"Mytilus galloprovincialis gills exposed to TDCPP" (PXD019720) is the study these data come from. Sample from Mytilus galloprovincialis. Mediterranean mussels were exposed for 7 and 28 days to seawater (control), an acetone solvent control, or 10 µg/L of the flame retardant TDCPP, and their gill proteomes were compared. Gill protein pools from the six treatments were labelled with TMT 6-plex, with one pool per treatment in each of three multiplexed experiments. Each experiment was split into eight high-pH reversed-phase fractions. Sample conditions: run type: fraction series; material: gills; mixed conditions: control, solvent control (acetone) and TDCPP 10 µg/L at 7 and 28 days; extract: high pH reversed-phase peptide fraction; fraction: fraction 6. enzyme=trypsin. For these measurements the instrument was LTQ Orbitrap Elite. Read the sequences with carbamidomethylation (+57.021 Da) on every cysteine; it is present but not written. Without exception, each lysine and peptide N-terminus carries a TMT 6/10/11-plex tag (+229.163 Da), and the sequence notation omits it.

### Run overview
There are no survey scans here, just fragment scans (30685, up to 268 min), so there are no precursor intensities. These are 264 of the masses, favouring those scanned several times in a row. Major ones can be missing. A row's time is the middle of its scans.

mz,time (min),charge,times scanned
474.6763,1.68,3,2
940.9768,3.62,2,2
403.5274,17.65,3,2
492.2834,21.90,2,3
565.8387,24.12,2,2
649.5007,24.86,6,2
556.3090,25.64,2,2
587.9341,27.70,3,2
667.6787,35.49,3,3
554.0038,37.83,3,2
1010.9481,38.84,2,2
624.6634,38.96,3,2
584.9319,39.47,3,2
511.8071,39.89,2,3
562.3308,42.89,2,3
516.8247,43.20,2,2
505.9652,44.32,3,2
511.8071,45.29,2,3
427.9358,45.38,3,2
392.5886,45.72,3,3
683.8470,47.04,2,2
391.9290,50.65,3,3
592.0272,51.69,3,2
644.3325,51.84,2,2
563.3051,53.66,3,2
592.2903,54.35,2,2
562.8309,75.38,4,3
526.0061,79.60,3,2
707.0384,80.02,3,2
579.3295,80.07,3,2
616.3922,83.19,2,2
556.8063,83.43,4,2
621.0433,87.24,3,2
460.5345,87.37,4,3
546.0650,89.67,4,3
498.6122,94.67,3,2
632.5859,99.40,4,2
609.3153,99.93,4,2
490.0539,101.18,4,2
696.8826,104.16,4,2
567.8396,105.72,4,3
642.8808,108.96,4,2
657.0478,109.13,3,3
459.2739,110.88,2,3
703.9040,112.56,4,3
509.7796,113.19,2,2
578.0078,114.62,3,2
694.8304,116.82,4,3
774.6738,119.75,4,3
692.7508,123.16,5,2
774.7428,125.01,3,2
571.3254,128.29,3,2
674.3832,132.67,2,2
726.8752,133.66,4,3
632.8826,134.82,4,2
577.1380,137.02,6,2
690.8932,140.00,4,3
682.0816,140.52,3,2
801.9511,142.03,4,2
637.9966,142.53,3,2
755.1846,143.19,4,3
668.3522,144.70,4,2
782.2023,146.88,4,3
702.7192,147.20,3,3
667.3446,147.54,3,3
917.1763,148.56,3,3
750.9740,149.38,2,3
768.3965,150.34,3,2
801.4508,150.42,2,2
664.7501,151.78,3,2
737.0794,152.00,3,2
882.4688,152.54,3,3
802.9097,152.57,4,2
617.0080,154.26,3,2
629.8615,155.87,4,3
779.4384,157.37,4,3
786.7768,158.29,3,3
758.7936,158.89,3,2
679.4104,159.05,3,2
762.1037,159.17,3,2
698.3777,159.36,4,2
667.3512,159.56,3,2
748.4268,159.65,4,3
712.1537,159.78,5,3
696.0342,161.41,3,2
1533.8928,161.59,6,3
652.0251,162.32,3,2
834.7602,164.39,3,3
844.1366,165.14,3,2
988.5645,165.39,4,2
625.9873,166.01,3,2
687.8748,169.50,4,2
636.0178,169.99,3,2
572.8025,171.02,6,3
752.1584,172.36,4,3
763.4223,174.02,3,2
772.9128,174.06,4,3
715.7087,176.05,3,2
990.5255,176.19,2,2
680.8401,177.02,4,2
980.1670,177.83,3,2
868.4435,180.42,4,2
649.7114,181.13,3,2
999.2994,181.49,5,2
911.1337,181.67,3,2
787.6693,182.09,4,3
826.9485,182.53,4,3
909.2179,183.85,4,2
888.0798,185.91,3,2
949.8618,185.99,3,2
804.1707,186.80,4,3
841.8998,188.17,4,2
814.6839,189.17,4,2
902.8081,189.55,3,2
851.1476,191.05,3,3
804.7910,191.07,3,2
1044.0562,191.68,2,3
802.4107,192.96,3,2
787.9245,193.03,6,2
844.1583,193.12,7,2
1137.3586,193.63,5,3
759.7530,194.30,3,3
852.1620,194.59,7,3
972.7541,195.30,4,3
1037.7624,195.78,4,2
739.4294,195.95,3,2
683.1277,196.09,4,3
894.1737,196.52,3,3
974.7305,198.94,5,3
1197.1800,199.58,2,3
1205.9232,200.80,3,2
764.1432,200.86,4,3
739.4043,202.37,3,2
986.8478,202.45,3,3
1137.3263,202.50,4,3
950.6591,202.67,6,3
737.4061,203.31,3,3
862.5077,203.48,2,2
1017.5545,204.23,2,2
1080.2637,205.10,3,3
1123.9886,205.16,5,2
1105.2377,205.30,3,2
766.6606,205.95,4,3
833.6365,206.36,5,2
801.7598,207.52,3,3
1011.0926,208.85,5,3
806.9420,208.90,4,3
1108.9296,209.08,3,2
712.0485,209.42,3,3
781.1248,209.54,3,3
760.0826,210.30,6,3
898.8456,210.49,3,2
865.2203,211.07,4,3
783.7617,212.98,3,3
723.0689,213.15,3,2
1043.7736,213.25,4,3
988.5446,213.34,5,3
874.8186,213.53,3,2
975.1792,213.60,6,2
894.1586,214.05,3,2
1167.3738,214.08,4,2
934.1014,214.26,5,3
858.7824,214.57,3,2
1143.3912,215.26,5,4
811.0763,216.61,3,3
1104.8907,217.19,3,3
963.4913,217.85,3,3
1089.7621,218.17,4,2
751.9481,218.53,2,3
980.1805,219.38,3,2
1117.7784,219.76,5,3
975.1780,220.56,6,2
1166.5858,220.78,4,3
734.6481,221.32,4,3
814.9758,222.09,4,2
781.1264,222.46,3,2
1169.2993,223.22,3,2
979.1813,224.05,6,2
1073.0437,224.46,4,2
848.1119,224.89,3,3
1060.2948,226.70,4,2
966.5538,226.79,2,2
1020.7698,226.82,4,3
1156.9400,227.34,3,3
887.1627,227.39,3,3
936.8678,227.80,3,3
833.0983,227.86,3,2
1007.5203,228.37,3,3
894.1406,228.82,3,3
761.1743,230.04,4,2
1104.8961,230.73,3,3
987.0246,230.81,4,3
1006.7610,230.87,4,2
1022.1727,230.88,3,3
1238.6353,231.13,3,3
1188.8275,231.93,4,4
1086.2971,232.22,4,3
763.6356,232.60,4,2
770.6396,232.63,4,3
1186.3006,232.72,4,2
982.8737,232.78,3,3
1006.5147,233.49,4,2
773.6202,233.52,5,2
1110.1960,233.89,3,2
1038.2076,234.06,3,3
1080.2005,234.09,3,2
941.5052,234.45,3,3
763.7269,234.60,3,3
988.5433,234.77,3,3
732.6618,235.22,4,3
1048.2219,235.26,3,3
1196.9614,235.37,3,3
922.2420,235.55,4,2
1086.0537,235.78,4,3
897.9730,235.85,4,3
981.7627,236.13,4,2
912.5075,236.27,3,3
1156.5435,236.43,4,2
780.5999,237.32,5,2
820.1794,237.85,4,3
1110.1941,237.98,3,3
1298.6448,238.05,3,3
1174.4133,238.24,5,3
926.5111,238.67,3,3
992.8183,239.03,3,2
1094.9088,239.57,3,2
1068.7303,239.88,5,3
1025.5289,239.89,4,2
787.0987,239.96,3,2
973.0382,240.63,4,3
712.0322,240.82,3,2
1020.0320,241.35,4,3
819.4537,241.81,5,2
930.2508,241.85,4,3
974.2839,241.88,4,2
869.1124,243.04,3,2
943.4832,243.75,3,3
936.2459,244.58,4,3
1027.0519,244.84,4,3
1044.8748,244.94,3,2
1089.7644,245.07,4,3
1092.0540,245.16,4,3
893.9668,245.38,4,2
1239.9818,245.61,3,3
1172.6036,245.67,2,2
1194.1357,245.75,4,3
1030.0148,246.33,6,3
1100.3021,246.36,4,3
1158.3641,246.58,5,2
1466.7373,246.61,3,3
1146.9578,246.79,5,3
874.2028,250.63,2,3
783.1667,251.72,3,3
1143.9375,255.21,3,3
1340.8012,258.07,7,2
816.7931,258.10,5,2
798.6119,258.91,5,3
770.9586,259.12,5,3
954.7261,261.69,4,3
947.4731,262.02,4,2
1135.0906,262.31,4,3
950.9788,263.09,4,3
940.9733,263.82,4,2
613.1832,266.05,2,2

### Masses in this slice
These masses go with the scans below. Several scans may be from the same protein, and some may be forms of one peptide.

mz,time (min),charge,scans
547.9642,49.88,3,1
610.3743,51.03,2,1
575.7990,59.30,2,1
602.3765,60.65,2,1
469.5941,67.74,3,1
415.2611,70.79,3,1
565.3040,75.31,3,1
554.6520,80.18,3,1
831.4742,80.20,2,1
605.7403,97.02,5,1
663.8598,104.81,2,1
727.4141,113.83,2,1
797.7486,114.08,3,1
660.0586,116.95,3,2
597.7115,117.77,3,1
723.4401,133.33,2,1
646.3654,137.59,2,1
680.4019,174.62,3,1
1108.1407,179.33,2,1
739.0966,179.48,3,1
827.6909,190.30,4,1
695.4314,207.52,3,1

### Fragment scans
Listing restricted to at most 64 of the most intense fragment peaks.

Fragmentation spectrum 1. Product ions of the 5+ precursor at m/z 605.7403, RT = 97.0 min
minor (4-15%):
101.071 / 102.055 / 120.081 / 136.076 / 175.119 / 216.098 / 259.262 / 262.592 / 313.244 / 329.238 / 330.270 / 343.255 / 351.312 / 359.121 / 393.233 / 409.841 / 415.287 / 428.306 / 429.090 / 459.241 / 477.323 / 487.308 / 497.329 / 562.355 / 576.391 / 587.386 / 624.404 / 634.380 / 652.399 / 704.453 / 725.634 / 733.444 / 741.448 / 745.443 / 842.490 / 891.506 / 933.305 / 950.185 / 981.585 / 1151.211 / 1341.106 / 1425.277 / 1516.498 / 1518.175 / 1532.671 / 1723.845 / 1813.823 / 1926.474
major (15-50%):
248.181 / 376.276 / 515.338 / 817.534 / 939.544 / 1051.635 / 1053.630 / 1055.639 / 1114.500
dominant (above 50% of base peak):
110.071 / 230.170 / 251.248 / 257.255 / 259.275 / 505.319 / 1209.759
Peaks accounted for: 376.28 -> y1 | 505.32 -> y2 | 741.45 -> y4 | 842.49 -> y5 | 939.54 -> y6 | 329.24 -> b1 | 428.31 -> b2 | 515.34 -> b3 | 652.40 -> b4 | 487.31 -> y2-H2O | 497.33 -> b3-H2O | 624.40 -> a4 | 359.12 -> int(DEN) | 562.36 -> int(FGK) | 101.07 -> imm. Q | 102.06 -> imm. E | 110.07 -> imm. H | 120.08 -> imm. F | 230.17 -> intact tag
Peptide call: VVSHSSQVDENLFGKPTHVEK 0.90
Protein: Cilia- and flagella-associated protein 45 (MGAL_10B036346, A0A8B6EZW6)

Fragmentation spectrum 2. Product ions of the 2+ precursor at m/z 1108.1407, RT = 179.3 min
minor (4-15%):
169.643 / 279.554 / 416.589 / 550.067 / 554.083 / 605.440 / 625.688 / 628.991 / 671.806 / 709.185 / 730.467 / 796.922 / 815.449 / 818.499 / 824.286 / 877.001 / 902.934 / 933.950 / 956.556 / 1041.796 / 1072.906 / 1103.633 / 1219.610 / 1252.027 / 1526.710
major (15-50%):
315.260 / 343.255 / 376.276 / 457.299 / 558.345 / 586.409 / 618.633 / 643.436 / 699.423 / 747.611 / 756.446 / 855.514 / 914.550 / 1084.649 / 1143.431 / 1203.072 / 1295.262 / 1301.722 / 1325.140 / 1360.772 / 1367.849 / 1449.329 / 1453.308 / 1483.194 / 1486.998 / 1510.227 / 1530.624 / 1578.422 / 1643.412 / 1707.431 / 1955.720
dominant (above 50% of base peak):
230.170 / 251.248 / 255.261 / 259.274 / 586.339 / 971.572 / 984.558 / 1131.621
Peaks accounted for: 376.28 -> y1 | 586.41 -> y3 | 643.44 -> y4 | 730.47 -> y5 | 914.55 -> y7 | 971.57 -> y8 | 1084.65 -> y9 | 1360.77 -> y11 | 343.26 -> b1 | 457.30 -> b2 | 586.34 -> b3 | 699.42 -> b4 | 756.45 -> b5 | 855.51 -> b6 | 984.56 -> b7 | 1131.62 -> b8 | 1301.72 -> b10 | 315.26 -> a1 | 558.35 -> a3 | 956.56 -> a7 | 1103.63 -> a8 | 230.17 -> intact tag
Peptide call: LNEIGVEFIGPSSGPIK 0.99
Protein: Propionyl-CoA carboxylase alpha chain, mitochondrial (MGAL_10B025747, A0A8B6EHM7)

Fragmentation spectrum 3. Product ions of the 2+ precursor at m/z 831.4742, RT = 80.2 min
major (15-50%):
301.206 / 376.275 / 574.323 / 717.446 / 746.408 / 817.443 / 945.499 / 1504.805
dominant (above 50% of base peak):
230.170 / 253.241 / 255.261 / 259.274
Peaks accounted for: 376.28 -> y1 | 717.45 -> y4 | 301.21 -> b1 | 574.32 -> b3 | 746.41 -> b5 | 817.44 -> b6 | 945.50 -> b7 | 230.17 -> intact tag
Peptide call: ALCTAAQNQVK 0.99
Protein: Nesprin-1 (MGAL_10B088968, A0A8B6F2T3)

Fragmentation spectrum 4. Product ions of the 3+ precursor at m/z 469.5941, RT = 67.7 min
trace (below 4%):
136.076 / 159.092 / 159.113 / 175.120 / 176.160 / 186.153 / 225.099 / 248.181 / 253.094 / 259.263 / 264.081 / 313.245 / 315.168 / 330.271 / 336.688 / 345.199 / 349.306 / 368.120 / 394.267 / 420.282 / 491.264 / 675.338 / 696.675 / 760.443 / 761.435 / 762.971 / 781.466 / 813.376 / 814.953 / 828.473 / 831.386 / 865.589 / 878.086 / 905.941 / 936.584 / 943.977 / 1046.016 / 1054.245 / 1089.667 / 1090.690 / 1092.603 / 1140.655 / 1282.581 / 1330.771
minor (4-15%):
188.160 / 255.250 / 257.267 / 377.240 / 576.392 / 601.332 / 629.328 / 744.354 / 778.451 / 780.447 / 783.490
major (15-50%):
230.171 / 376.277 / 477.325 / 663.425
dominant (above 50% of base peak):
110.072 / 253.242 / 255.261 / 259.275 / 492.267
Peaks accounted for: 376.28 -> y1 | 477.33 -> y2 | 576.39 -> y3 | 663.43 -> y4 | 778.45 -> y5 | 377.24 -> b1 | 492.27 -> b2 | 629.33 -> b3 | 315.17 -> b3^2 | 744.35 -> b4 | 831.39 -> b5 | 760.44 -> y5-H2O | 813.38 -> b5-H2O | 601.33 -> a3 | 225.10 -> int(DH-CO) | 253.09 -> int(DH) | 368.12 -> int(DHD) | 110.07 -> imm. H | 230.17 -> intact tag
Peptide call: FDHDSVTK 0.98
Protein: Uncharacterized protein (MGAL_10B026103, A0A8B6G582)

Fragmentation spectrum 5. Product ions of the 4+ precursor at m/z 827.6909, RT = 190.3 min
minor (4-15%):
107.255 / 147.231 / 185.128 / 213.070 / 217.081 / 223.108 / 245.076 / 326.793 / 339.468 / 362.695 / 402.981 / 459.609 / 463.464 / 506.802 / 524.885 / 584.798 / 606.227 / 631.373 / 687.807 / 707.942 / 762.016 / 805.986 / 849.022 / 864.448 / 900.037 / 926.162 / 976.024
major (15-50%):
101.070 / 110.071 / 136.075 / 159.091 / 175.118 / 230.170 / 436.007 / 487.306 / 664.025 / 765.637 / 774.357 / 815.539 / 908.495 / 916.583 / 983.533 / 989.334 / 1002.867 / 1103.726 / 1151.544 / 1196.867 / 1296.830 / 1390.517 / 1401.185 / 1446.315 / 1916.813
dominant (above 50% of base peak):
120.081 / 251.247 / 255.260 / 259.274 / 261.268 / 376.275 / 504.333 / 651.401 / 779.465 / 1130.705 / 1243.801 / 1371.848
Peaks accounted for: 376.28 -> y1 | 504.33 -> y2 | 651.40 -> y3 | 779.47 -> y4 | 908.50 -> y5 | 815.54 -> b3 | 916.58 -> b4 | 1130.71 -> b6 | 1243.80 -> b7 | 1371.85 -> b8 | 487.31 -> y2-NH3 | 217.08 -> int(DT) | 245.08 -> int(DE) | 101.07 -> imm. Q | 120.08 -> imm. F | 136.08 -> imm. Y | 159.09 -> imm. W | 230.17 -> intact tag
Peptide call: KLDTTLLQWSSYDENFEQFQK 0.99
Protein: Nesprin-1 (MGAL_10B088968, A0A8B6F2T3)

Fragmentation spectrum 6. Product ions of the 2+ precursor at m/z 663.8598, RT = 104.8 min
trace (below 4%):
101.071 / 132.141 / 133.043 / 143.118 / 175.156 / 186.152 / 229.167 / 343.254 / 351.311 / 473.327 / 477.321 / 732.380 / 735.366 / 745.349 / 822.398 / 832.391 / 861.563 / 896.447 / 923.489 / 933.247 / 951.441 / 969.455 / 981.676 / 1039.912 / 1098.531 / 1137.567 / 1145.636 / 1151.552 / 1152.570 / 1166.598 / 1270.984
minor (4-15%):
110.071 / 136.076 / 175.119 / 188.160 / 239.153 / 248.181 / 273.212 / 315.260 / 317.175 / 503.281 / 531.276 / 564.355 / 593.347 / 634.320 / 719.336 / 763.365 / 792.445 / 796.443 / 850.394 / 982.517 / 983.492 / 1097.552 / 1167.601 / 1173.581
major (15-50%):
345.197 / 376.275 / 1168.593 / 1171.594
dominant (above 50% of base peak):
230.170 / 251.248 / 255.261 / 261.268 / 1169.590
Peaks accounted for: 376.28 -> y1 | 477.32 -> y2 | 564.36 -> y3 | 796.44 -> y5 | 982.52 -> y6 | 345.20 -> b1 | 531.28 -> b2 | 763.37 -> b4 | 850.39 -> b5 | 951.44 -> b6 | 745.35 -> b4-H2O | 832.39 -> b5-H2O | 503.28 -> a2 | 634.32 -> a3 | 735.37 -> a4 | 822.40 -> a5 | 230.17 -> intact tag
Peptide call: DWMTSTK 0.95
Protein: Nesprin-1 (MGAL_10B088968, A0A8B6F2T3)

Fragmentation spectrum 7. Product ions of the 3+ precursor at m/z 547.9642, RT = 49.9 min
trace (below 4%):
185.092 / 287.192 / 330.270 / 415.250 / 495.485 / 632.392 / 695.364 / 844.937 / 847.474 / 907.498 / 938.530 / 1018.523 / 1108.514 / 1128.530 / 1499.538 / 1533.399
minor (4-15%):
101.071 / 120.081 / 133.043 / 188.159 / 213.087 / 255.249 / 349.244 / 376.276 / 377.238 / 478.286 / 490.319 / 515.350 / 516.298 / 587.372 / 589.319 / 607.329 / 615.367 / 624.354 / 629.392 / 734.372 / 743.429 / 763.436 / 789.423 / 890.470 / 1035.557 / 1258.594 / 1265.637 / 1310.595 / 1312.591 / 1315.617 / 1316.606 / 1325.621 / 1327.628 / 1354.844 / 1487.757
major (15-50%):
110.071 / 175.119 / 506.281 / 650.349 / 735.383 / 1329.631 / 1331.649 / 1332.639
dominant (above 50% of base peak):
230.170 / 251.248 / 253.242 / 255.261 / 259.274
Peaks accounted for: 175.12 -> y1 | 907.50 -> y5 | 1035.56 -> y6 | 1265.64 -> y8 | 377.24 -> b1 | 506.28 -> b2 | 607.33 -> b3 | 735.38 -> b4 | 515.35 -> y2-NH3 | 629.39 -> y3-NH3 | 789.42 -> y4-NH3 | 890.47 -> y5-NH3 | 1018.52 -> y6-NH3 | 589.32 -> b3-H2O | 349.24 -> a1 | 478.29 -> a2 | 101.07 -> imm. Q | 120.08 -> imm. F | 133.04 -> imm. C(cam) | 230.17 -> intact tag
Peptide call: FETQTCNKR 0.99
Protein: Uncharacterized protein (MGAL_10B026103, A0A8B6G582)

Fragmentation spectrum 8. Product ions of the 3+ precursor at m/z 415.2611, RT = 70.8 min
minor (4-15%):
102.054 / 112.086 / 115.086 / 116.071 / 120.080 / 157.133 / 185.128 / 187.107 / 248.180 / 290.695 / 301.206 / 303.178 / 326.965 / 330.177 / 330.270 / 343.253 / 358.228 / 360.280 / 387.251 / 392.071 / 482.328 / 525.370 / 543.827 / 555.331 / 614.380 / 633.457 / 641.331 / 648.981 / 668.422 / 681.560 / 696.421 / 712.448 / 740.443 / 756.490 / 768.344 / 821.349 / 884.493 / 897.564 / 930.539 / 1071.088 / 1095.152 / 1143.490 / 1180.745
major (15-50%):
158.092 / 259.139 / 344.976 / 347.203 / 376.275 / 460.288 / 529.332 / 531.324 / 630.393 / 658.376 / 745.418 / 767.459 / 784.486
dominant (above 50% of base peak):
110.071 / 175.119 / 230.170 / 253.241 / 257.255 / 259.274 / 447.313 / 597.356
Peaks accounted for: 175.12 -> y1 | 347.20 -> y3 | 460.29 -> y4 | 531.32 -> y5 | 630.39 -> y6 | 745.42 -> y7 | 343.25 -> b1 | 614.38 -> b3 | 784.49 -> b5 | 897.56 -> b6 | 158.09 -> y1-NH3 | 259.14 -> y2-NH3 | 330.18 -> y3-NH3 | 884.49 -> y8-NH3 | 482.33 -> b2-NH3 | 597.36 -> b3-NH3 | 696.42 -> b4-NH3 | 767.46 -> b5-NH3 | 756.49 -> a5 | 112.09 -> imm. R-NH3 | 230.17 -> intact tag
Peptide call: LRDVAIATR 0.99
Protein: ATPase family AAA domain-containing protein 3A/B (MGAL_10B032973, A0A8B6EWB3)

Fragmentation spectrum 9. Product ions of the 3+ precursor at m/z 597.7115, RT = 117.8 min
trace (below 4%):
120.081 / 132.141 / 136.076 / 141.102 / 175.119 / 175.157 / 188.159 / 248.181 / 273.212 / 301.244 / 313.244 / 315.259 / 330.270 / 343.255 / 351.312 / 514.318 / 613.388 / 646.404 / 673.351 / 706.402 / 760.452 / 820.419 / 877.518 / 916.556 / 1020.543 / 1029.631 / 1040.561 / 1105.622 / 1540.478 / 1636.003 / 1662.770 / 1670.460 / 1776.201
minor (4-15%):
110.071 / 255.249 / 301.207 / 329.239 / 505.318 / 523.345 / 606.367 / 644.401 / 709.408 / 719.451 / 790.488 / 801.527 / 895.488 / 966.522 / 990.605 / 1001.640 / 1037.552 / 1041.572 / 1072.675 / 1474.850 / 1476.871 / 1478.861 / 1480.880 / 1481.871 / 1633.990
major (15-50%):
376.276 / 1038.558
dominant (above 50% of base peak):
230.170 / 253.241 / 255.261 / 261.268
Peaks accounted for: 376.28 -> y1 | 505.32 -> y2 | 606.37 -> y3 | 719.45 -> y4 | 790.49 -> y5 | 877.52 -> y6 | 990.61 -> y7 | 1105.62 -> y8 | 329.24 -> b1 | 801.53 -> b3 | 1001.64 -> b5 | 1072.68 -> b6 | 301.24 -> a1 | 230.17 -> intact tag
Peptide call: VKDLSALTEK 0.90
Protein: Nesprin-1 (MGAL_10B088968, A0A8B6F2T3)

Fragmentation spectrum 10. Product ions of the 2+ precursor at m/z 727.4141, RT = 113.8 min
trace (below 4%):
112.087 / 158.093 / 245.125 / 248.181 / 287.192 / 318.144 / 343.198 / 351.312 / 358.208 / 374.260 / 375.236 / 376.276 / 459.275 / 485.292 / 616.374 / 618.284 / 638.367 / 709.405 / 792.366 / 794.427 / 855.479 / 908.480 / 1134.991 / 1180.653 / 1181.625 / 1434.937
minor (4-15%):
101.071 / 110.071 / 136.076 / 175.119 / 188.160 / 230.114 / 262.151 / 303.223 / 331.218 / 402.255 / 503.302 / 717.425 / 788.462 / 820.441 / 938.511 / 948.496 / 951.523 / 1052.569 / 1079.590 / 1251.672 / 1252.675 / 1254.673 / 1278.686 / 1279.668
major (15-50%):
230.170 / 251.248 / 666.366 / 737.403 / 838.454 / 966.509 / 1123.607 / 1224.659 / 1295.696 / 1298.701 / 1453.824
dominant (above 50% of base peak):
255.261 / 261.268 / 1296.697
Peaks accounted for: 175.12 -> y1 | 262.15 -> y2 | 375.24 -> y3 | 616.37 -> y5 | 717.43 -> y6 | 788.46 -> y7 | 951.52 -> y8 | 1052.57 -> y9 | 1123.61 -> y10 | 331.22 -> b1 | 402.26 -> b2 | 503.30 -> b3 | 666.37 -> b4 | 737.40 -> b5 | 838.45 -> b6 | 966.51 -> b7 | 1079.59 -> b8 | 158.09 -> y1-NH3 | 245.13 -> y2-NH3 | 358.21 -> y3-NH3 | 485.29 -> b3-H2O | 820.44 -> b6-H2O | 948.50 -> b7-H2O | 303.22 -> a1 | 374.26 -> a2 | 638.37 -> a4 | 709.41 -> a5 | 938.51 -> a7 | 1453.82 -> precursor | 343.20 -> int(TQL) | 101.07 -> imm. Q | 112.09 -> imm. R-NH3 | 136.08 -> imm. Y | 230.17 -> intact tag
Peptide call: TATYATQLLSR 0.99
Protein: Nesprin-1 (MGAL_10B088968, A0A8B6F2T3)

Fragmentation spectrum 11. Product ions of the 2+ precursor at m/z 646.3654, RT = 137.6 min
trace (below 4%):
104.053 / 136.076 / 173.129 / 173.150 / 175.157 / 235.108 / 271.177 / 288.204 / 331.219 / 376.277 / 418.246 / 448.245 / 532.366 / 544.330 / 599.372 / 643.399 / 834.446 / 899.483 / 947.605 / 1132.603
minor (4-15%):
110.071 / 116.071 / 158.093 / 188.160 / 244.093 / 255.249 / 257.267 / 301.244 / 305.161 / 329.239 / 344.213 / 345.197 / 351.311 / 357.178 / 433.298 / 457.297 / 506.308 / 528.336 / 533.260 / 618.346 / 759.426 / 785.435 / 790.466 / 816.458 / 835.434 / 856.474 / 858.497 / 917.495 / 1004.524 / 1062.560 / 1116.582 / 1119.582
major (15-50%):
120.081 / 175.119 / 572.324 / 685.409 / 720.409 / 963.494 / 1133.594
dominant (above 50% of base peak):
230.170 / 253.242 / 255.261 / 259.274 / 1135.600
Peaks accounted for: 175.12 -> y1 | 288.20 -> y2 | 720.41 -> y6 | 835.43 -> y7 | 963.49 -> y8 | 329.24 -> b1 | 457.30 -> b2 | 572.32 -> b3 | 685.41 -> b4 | 917.50 -> b6 | 1004.52 -> b7 | 158.09 -> y1-NH3 | 271.18 -> y2-NH3 | 899.48 -> b6-H2O | 301.24 -> a1 | 544.33 -> a3 | 357.18 -> int(QDL) | 104.05 -> imm. M | 230.17 -> intact tag
Peptide call: VQDLMTSLR 0.99
Protein: Nesprin-1 (MGAL_10B088968, A0A8B6F2T3)

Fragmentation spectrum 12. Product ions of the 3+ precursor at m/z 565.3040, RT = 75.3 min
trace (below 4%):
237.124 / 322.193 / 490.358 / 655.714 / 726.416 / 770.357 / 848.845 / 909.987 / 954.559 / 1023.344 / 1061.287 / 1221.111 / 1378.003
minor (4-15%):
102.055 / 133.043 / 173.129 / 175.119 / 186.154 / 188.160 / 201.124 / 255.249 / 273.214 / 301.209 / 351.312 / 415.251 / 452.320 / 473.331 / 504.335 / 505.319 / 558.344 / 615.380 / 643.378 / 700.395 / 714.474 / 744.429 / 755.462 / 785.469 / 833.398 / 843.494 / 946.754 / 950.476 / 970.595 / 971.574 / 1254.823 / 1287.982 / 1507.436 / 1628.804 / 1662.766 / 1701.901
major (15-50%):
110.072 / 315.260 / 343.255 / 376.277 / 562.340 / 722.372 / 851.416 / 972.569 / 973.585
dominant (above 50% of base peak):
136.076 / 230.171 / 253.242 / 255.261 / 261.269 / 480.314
Peaks accounted for: 376.28 -> y1 | 505.32 -> y2 | 562.34 -> y3 | 722.37 -> y4 | 851.42 -> y5 | 950.48 -> y6 | 343.26 -> b1 | 480.31 -> b2 | 643.38 -> b3 | 322.19 -> b3^2 | 744.43 -> b4 | 843.49 -> b5 | 833.40 -> y5-H2O | 726.42 -> b4-H2O | 315.26 -> a1 | 452.32 -> a2 | 615.38 -> a3 | 173.13 -> int(TV-CO) | 201.12 -> int(TV) | 102.06 -> imm. E | 110.07 -> imm. H | 133.04 -> imm. C(cam) | 136.08 -> imm. Y | 230.17 -> intact tag
Peptide call: IHYTVECGEK 0.99
Protein: Nesprin-1 (MGAL_10B088968, A0A8B6F2T3)

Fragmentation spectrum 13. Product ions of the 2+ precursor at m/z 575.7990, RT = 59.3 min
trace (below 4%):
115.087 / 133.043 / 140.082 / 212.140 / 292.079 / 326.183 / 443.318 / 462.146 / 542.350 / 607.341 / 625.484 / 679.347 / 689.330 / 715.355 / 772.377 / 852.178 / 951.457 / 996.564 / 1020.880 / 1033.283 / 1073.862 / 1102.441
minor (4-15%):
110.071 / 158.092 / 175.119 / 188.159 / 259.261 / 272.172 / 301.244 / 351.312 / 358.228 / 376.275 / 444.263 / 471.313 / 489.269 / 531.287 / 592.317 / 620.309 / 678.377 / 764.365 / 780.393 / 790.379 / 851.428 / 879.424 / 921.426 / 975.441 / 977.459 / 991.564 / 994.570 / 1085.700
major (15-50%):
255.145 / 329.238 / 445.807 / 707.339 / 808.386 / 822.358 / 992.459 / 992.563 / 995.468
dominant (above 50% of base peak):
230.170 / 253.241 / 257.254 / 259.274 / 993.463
Peaks accounted for: 175.12 -> y1 | 272.17 -> y2 | 531.29 -> y5 | 822.36 -> y7 | 329.24 -> b1 | 489.27 -> b2 | 620.31 -> b3 | 707.34 -> b4 | 808.39 -> b5 | 879.42 -> b6 | 158.09 -> y1-NH3 | 255.15 -> y2-NH3 | 326.18 -> y3-NH3 | 689.33 -> b4-H2O | 790.38 -> b5-H2O | 301.24 -> a1 | 592.32 -> a3 | 679.35 -> a4 | 780.39 -> a5 | 851.43 -> a6 | 133.04 -> imm. C(cam) | 230.17 -> intact tag
Peptide call: VCMSTAPR 0.99
Protein: Nesprin-1 (MGAL_10B088968, A0A8B6F2T3)

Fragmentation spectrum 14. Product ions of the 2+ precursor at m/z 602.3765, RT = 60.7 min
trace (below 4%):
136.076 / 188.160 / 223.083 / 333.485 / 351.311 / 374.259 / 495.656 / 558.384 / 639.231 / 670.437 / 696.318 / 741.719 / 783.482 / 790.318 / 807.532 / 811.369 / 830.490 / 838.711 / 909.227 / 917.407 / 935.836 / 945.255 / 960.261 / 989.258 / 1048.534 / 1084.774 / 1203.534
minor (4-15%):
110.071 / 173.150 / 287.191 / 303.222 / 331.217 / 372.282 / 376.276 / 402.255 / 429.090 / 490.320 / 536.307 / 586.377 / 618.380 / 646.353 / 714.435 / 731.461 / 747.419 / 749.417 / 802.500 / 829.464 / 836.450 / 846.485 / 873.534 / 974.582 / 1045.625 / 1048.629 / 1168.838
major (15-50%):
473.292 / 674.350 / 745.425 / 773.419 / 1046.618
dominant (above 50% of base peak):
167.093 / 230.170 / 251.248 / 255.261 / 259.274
Peaks accounted for: 376.28 -> y1 | 490.32 -> y2 | 618.38 -> y3 | 731.46 -> y4 | 802.50 -> y5 | 873.53 -> y6 | 331.22 -> b1 | 402.26 -> b2 | 473.29 -> b3 | 586.38 -> b4 | 714.44 -> b5 | 303.22 -> a1 | 374.26 -> a2 | 558.38 -> a4 | 230.17 -> intact tag
Peptide call: TAALQNK 0.99
Protein: Nesprin-1 (MGAL_10B088968, A0A8B6F2T3)

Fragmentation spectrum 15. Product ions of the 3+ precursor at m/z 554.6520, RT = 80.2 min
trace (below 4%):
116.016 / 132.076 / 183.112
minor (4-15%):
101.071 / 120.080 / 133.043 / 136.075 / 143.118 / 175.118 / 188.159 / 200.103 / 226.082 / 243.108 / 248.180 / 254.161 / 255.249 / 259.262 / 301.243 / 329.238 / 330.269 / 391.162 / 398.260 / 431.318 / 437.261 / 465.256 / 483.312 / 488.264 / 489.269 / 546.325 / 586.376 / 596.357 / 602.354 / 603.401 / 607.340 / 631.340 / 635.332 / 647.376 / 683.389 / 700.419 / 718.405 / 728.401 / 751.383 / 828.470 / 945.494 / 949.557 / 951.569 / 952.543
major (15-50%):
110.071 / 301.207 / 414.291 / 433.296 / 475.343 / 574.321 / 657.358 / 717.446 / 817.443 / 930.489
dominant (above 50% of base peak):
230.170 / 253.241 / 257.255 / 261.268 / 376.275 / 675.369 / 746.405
The same neutral mass as scan 3, at another charge and at about the same time. Recurring here: that scan's b1, b3, b5, b6, b7, y1 and y4.
Peaks accounted for: 376.28 -> y1 | 475.34 -> y2 | 603.40 -> y3 | 717.45 -> y4 | 301.21 -> b1 | 414.29 -> b2 | 574.32 -> b3 | 675.37 -> b4 | 746.41 -> b5 | 817.44 -> b6 | 945.49 -> b7 | 586.38 -> y3-NH3 | 700.42 -> y4-NH3 | 828.47 -> y5-NH3 | 657.36 -> b4-H2O | 728.40 -> b5-H2O | 546.33 -> a3 | 647.38 -> a4 | 101.07 -> imm. Q | 133.04 -> imm. C(cam) | 230.17 -> intact tag
Peptide call: ALCTAAQNQVK 0.99
Protein: Nesprin-1 (MGAL_10B088968, A0A8B6F2T3)
Looks chimeric with: VCLVNDPRPNHSYGK, charge 4, m/z 554.30; its peaks: 433.30 -> y2 | 489.27 -> b2 | 596.36 -> y3 | 602.35 -> b3 | 683.39 -> y4 | 930.49 -> b6

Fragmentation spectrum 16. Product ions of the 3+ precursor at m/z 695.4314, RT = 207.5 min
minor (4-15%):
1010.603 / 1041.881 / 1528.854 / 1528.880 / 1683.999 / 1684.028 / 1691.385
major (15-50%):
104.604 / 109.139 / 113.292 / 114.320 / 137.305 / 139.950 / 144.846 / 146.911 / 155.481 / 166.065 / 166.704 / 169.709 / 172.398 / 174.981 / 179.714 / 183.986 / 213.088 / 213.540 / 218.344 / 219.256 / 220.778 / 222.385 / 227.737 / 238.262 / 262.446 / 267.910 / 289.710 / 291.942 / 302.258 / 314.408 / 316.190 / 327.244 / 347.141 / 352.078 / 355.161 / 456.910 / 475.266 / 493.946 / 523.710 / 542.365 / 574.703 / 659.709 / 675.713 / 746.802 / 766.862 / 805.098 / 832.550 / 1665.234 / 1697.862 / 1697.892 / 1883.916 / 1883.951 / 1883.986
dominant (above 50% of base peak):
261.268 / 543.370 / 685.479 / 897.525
Peaks accounted for: nothing assigned
Peptide call: none found

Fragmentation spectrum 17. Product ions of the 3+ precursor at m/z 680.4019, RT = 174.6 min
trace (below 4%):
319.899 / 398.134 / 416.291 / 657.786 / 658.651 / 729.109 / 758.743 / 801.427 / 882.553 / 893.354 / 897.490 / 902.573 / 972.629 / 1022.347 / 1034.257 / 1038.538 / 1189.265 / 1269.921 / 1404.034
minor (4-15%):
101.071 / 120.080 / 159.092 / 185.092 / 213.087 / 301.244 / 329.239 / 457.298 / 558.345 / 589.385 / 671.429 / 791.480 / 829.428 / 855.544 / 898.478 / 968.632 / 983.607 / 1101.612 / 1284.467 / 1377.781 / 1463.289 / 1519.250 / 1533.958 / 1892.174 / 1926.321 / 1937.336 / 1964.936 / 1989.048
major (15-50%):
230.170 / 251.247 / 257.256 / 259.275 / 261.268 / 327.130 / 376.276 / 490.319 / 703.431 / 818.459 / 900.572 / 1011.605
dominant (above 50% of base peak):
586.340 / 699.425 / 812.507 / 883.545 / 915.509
Peaks accounted for: 376.28 -> y1 | 490.32 -> y2 | 589.39 -> y3 | 703.43 -> y4 | 818.46 -> y5 | 915.51 -> y6 | 329.24 -> b1 | 457.30 -> b2 | 586.34 -> b3 | 699.43 -> b4 | 812.51 -> b5 | 883.55 -> b6 | 1011.61 -> b7 | 801.43 -> y5-NH3 | 898.48 -> y6-NH3 | 301.24 -> a1 | 558.35 -> a3 | 671.43 -> a4 | 983.61 -> a7 | 185.09 -> int(PD-CO) | 213.09 -> int(PD) | 327.13 -> int(PDN) | 101.07 -> imm. Q | 230.17 -> intact tag
Peptide call: VQELLAQIPDNVNK 0.99
Protein: Nesprin-1 (MGAL_10B088968, A0A8B6F2T3)

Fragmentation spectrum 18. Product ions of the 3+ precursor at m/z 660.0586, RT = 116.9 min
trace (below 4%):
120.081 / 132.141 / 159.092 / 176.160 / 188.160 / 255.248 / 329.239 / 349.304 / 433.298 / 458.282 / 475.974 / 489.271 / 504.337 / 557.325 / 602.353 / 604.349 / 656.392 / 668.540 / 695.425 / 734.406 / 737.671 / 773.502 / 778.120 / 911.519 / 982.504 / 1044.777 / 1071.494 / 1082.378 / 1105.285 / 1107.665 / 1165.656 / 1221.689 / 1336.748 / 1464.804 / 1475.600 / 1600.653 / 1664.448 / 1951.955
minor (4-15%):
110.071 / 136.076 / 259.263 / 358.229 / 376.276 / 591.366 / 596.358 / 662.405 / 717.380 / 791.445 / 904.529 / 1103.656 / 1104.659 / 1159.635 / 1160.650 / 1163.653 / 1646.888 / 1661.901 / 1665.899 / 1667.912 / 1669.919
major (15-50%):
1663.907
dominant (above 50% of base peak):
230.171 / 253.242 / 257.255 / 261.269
Peaks accounted for: 376.28 -> y1 | 504.34 -> y2 | 591.37 -> y3 | 662.41 -> y4 | 791.45 -> y5 | 904.53 -> y6 | 358.23 -> b1 | 489.27 -> b2 | 602.35 -> b3 | 717.38 -> b4 | 230.17 -> intact tag
Peptide call: QMLDKLEASQK 0.90
Protein: Nesprin-1 (MGAL_10B088968, A0A8B6F2T3)

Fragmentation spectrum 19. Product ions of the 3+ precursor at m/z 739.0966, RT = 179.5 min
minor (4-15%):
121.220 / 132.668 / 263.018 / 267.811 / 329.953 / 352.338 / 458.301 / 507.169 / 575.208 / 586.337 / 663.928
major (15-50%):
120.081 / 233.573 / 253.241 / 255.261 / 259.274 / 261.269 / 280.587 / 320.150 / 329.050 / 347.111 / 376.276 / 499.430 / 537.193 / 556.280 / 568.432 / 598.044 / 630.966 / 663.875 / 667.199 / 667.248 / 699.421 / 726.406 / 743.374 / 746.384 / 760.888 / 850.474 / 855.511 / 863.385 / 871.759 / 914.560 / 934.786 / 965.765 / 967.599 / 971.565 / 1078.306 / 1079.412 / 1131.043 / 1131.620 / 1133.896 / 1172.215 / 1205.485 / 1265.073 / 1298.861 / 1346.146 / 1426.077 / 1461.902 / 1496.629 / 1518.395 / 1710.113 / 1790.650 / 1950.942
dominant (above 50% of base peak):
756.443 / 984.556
Same neutral mass as scan 2, in a different charge state and at about the same time. Shared peaks include that scan's b3, b4, b5, b6, b7, b8, y1 and y8.
Peaks accounted for: 376.28 -> y1 | 971.57 -> y8 | 586.34 -> b3 | 699.42 -> b4 | 756.44 -> b5 | 855.51 -> b6 | 984.56 -> b7 | 1131.62 -> b8 | 120.08 -> imm. F
Peptide call: LNEIGVEFIGPSSGPIK 0.99
Protein: Propionyl-CoA carboxylase alpha chain, mitochondrial (MGAL_10B025747, A0A8B6EHM7)

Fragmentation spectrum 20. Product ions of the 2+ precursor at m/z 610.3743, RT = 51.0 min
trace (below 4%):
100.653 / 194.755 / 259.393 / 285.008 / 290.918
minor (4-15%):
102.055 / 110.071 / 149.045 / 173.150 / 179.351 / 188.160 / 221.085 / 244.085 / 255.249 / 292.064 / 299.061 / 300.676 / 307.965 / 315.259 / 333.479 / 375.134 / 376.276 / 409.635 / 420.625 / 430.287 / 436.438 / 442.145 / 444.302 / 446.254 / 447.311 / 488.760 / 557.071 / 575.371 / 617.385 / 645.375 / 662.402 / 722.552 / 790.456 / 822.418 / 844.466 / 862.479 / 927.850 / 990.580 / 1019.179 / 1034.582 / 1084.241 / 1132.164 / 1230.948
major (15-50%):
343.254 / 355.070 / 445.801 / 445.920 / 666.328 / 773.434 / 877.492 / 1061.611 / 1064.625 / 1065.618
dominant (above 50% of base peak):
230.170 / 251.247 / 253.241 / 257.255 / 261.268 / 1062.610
Peaks accounted for: 376.28 -> y1 | 447.31 -> y2 | 575.37 -> y3 | 790.46 -> y5 | 877.49 -> y6 | 343.25 -> b1 | 430.29 -> b2 | 645.38 -> b4 | 773.43 -> b5 | 844.47 -> b6 | 315.26 -> a1 | 617.39 -> a4 | 230.17 -> intact tag
Peptide call: LSSQQAK 0.85
Protein: Nesprin-1 (MGAL_10B088968, A0A8B6F2T3)

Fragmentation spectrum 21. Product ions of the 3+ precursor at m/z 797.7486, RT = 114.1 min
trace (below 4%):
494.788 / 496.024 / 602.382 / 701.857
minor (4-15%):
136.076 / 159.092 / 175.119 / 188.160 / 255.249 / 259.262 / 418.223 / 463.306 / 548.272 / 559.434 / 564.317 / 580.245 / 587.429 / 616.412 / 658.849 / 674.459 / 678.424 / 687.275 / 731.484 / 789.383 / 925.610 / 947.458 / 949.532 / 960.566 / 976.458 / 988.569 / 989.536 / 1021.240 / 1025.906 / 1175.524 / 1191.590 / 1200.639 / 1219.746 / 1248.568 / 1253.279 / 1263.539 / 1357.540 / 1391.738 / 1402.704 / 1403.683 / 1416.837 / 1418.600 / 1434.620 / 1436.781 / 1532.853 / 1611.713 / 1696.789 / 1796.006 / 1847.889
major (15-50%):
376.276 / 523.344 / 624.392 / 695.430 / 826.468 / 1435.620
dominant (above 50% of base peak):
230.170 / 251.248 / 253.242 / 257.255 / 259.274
Peaks accounted for: 376.28 -> y1 | 523.34 -> y2 | 624.39 -> y3 | 695.43 -> y4 | 826.47 -> y5 | 989.54 -> y6 | 1191.59 -> y8 | 1403.68 -> y10 | 587.43 -> b1 | 674.46 -> b2 | 731.48 -> b3 | 988.57 -> b5 | 494.79 -> b5^2 | 1200.64 -> b7 | 1402.70 -> b9 | 701.86 -> b9^2 | 1696.79 -> b11 | 559.43 -> a1 | 960.57 -> a5 | 136.08 -> imm. Y | 230.17 -> intact tag
Peptide call: KSGPCPDSDYMATFK 0.99
Protein: Uncharacterized protein (MGAL_10B026103, A0A8B6G582)

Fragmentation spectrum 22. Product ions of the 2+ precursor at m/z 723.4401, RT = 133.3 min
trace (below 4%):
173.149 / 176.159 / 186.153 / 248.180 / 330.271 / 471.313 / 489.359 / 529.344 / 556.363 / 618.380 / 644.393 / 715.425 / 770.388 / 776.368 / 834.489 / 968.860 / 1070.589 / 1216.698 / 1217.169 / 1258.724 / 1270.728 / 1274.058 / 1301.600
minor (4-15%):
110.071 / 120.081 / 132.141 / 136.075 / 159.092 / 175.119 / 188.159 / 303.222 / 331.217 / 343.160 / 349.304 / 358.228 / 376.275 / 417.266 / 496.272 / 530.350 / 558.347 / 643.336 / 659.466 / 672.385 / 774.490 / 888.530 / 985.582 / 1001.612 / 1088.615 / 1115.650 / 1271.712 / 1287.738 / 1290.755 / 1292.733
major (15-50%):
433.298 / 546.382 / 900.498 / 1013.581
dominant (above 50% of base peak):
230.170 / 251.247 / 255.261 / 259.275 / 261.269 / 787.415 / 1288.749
Peaks accounted for: 376.28 -> y1 | 433.30 -> y2 | 546.38 -> y3 | 659.47 -> y4 | 774.49 -> y5 | 888.53 -> y6 | 1001.61 -> y7 | 1115.65 -> y8 | 331.22 -> b1 | 558.35 -> b3 | 672.39 -> b4 | 787.42 -> b5 | 900.50 -> b6 | 1013.58 -> b7 | 1070.59 -> b8 | 529.34 -> y3-NH3 | 770.39 -> b5-NH3 | 303.22 -> a1 | 417.27 -> a2 | 530.35 -> a3 | 644.39 -> a4 | 985.58 -> a7 | 343.16 -> int(LND) | 230.17 -> intact tag
Peptide call: TNLNDLIGK 0.99
Protein: Nesprin-1 (MGAL_10B088968, A0A8B6F2T3)

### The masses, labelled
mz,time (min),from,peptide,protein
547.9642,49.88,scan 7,FETQTCNKR,Uncharacterized protein (A0A8B6G582)
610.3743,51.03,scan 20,LSSQQAK,Nesprin-1 (A0A8B6F2T3)
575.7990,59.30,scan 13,VCMSTAPR,Nesprin-1 (A0A8B6F2T3)
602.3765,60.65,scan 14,TAALQNK,Nesprin-1 (A0A8B6F2T3)
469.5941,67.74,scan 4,FDHDSVTK,Uncharacterized protein (A0A8B6G582)
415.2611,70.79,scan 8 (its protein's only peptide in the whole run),LRDVAIATR,ATPase family AAA domain-containing protein 3A/B (A0A8B6EWB3) (rests on one peptide)
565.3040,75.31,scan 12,IHYTVECGEK,Nesprin-1 (A0A8B6F2T3)
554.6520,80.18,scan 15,ALCTAAQNQVK,Nesprin-1 (A0A8B6F2T3)
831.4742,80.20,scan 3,ALCTAAQNQVK,Nesprin-1 (A0A8B6F2T3)
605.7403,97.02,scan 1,VVSHSSQVDENLFGKPTHVEK,Cilia- and flagella-associated protein 45 (A0A8B6EZW6)
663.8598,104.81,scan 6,DWMTSTK,Nesprin-1 (A0A8B6F2T3)
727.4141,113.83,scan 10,TATYATQLLSR,Nesprin-1 (A0A8B6F2T3)
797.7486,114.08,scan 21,KSGPCPDSDYMATFK,Uncharacterized protein (A0A8B6G582)
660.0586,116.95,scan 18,QMLDKLEASQK,Nesprin-1 (A0A8B6F2T3)
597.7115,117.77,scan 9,VKDLSALTEK,Nesprin-1 (A0A8B6F2T3)
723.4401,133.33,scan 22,TNLNDLIGK,Nesprin-1 (A0A8B6F2T3)
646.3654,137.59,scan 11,VQDLMTSLR,Nesprin-1 (A0A8B6F2T3)
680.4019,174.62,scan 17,VQELLAQIPDNVNK,Nesprin-1 (A0A8B6F2T3)
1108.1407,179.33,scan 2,LNEIGVEFIGPSSGPIK,"Propionyl-CoA carboxylase alpha chain, mitochondrial (A0A8B6EHM7)"
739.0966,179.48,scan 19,LNEIGVEFIGPSSGPIK,"Propionyl-CoA carboxylase alpha chain, mitochondrial (A0A8B6EHM7)"
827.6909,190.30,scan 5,KLDTTLLQWSSYDENFEQFQK,Nesprin-1 (A0A8B6F2T3)
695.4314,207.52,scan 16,no label,-

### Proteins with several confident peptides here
- Scans 3, 5, 6, 9, 10, 11, 12, 13, 14, 15, 17, 18, 20 and 22: 13 peptides of Nesprin-1 (MGAL_10B088968, A0A8B6F2T3). These scans cover residues 20-26, 248-258, 454-460, 472-482, 503-509, 532-540, 687-695, 758-767, 804-824, 906-916, 1388-1401, 1946-1955 and 2880-2887 of its 3531 residues.
- Scans 4, 7 and 21: 3 peptides of Uncharacterized protein (MGAL_10B026103, A0A8B6G582). These scans cover residues 48-62, 343-351 and 416-423 of its 1096 residues.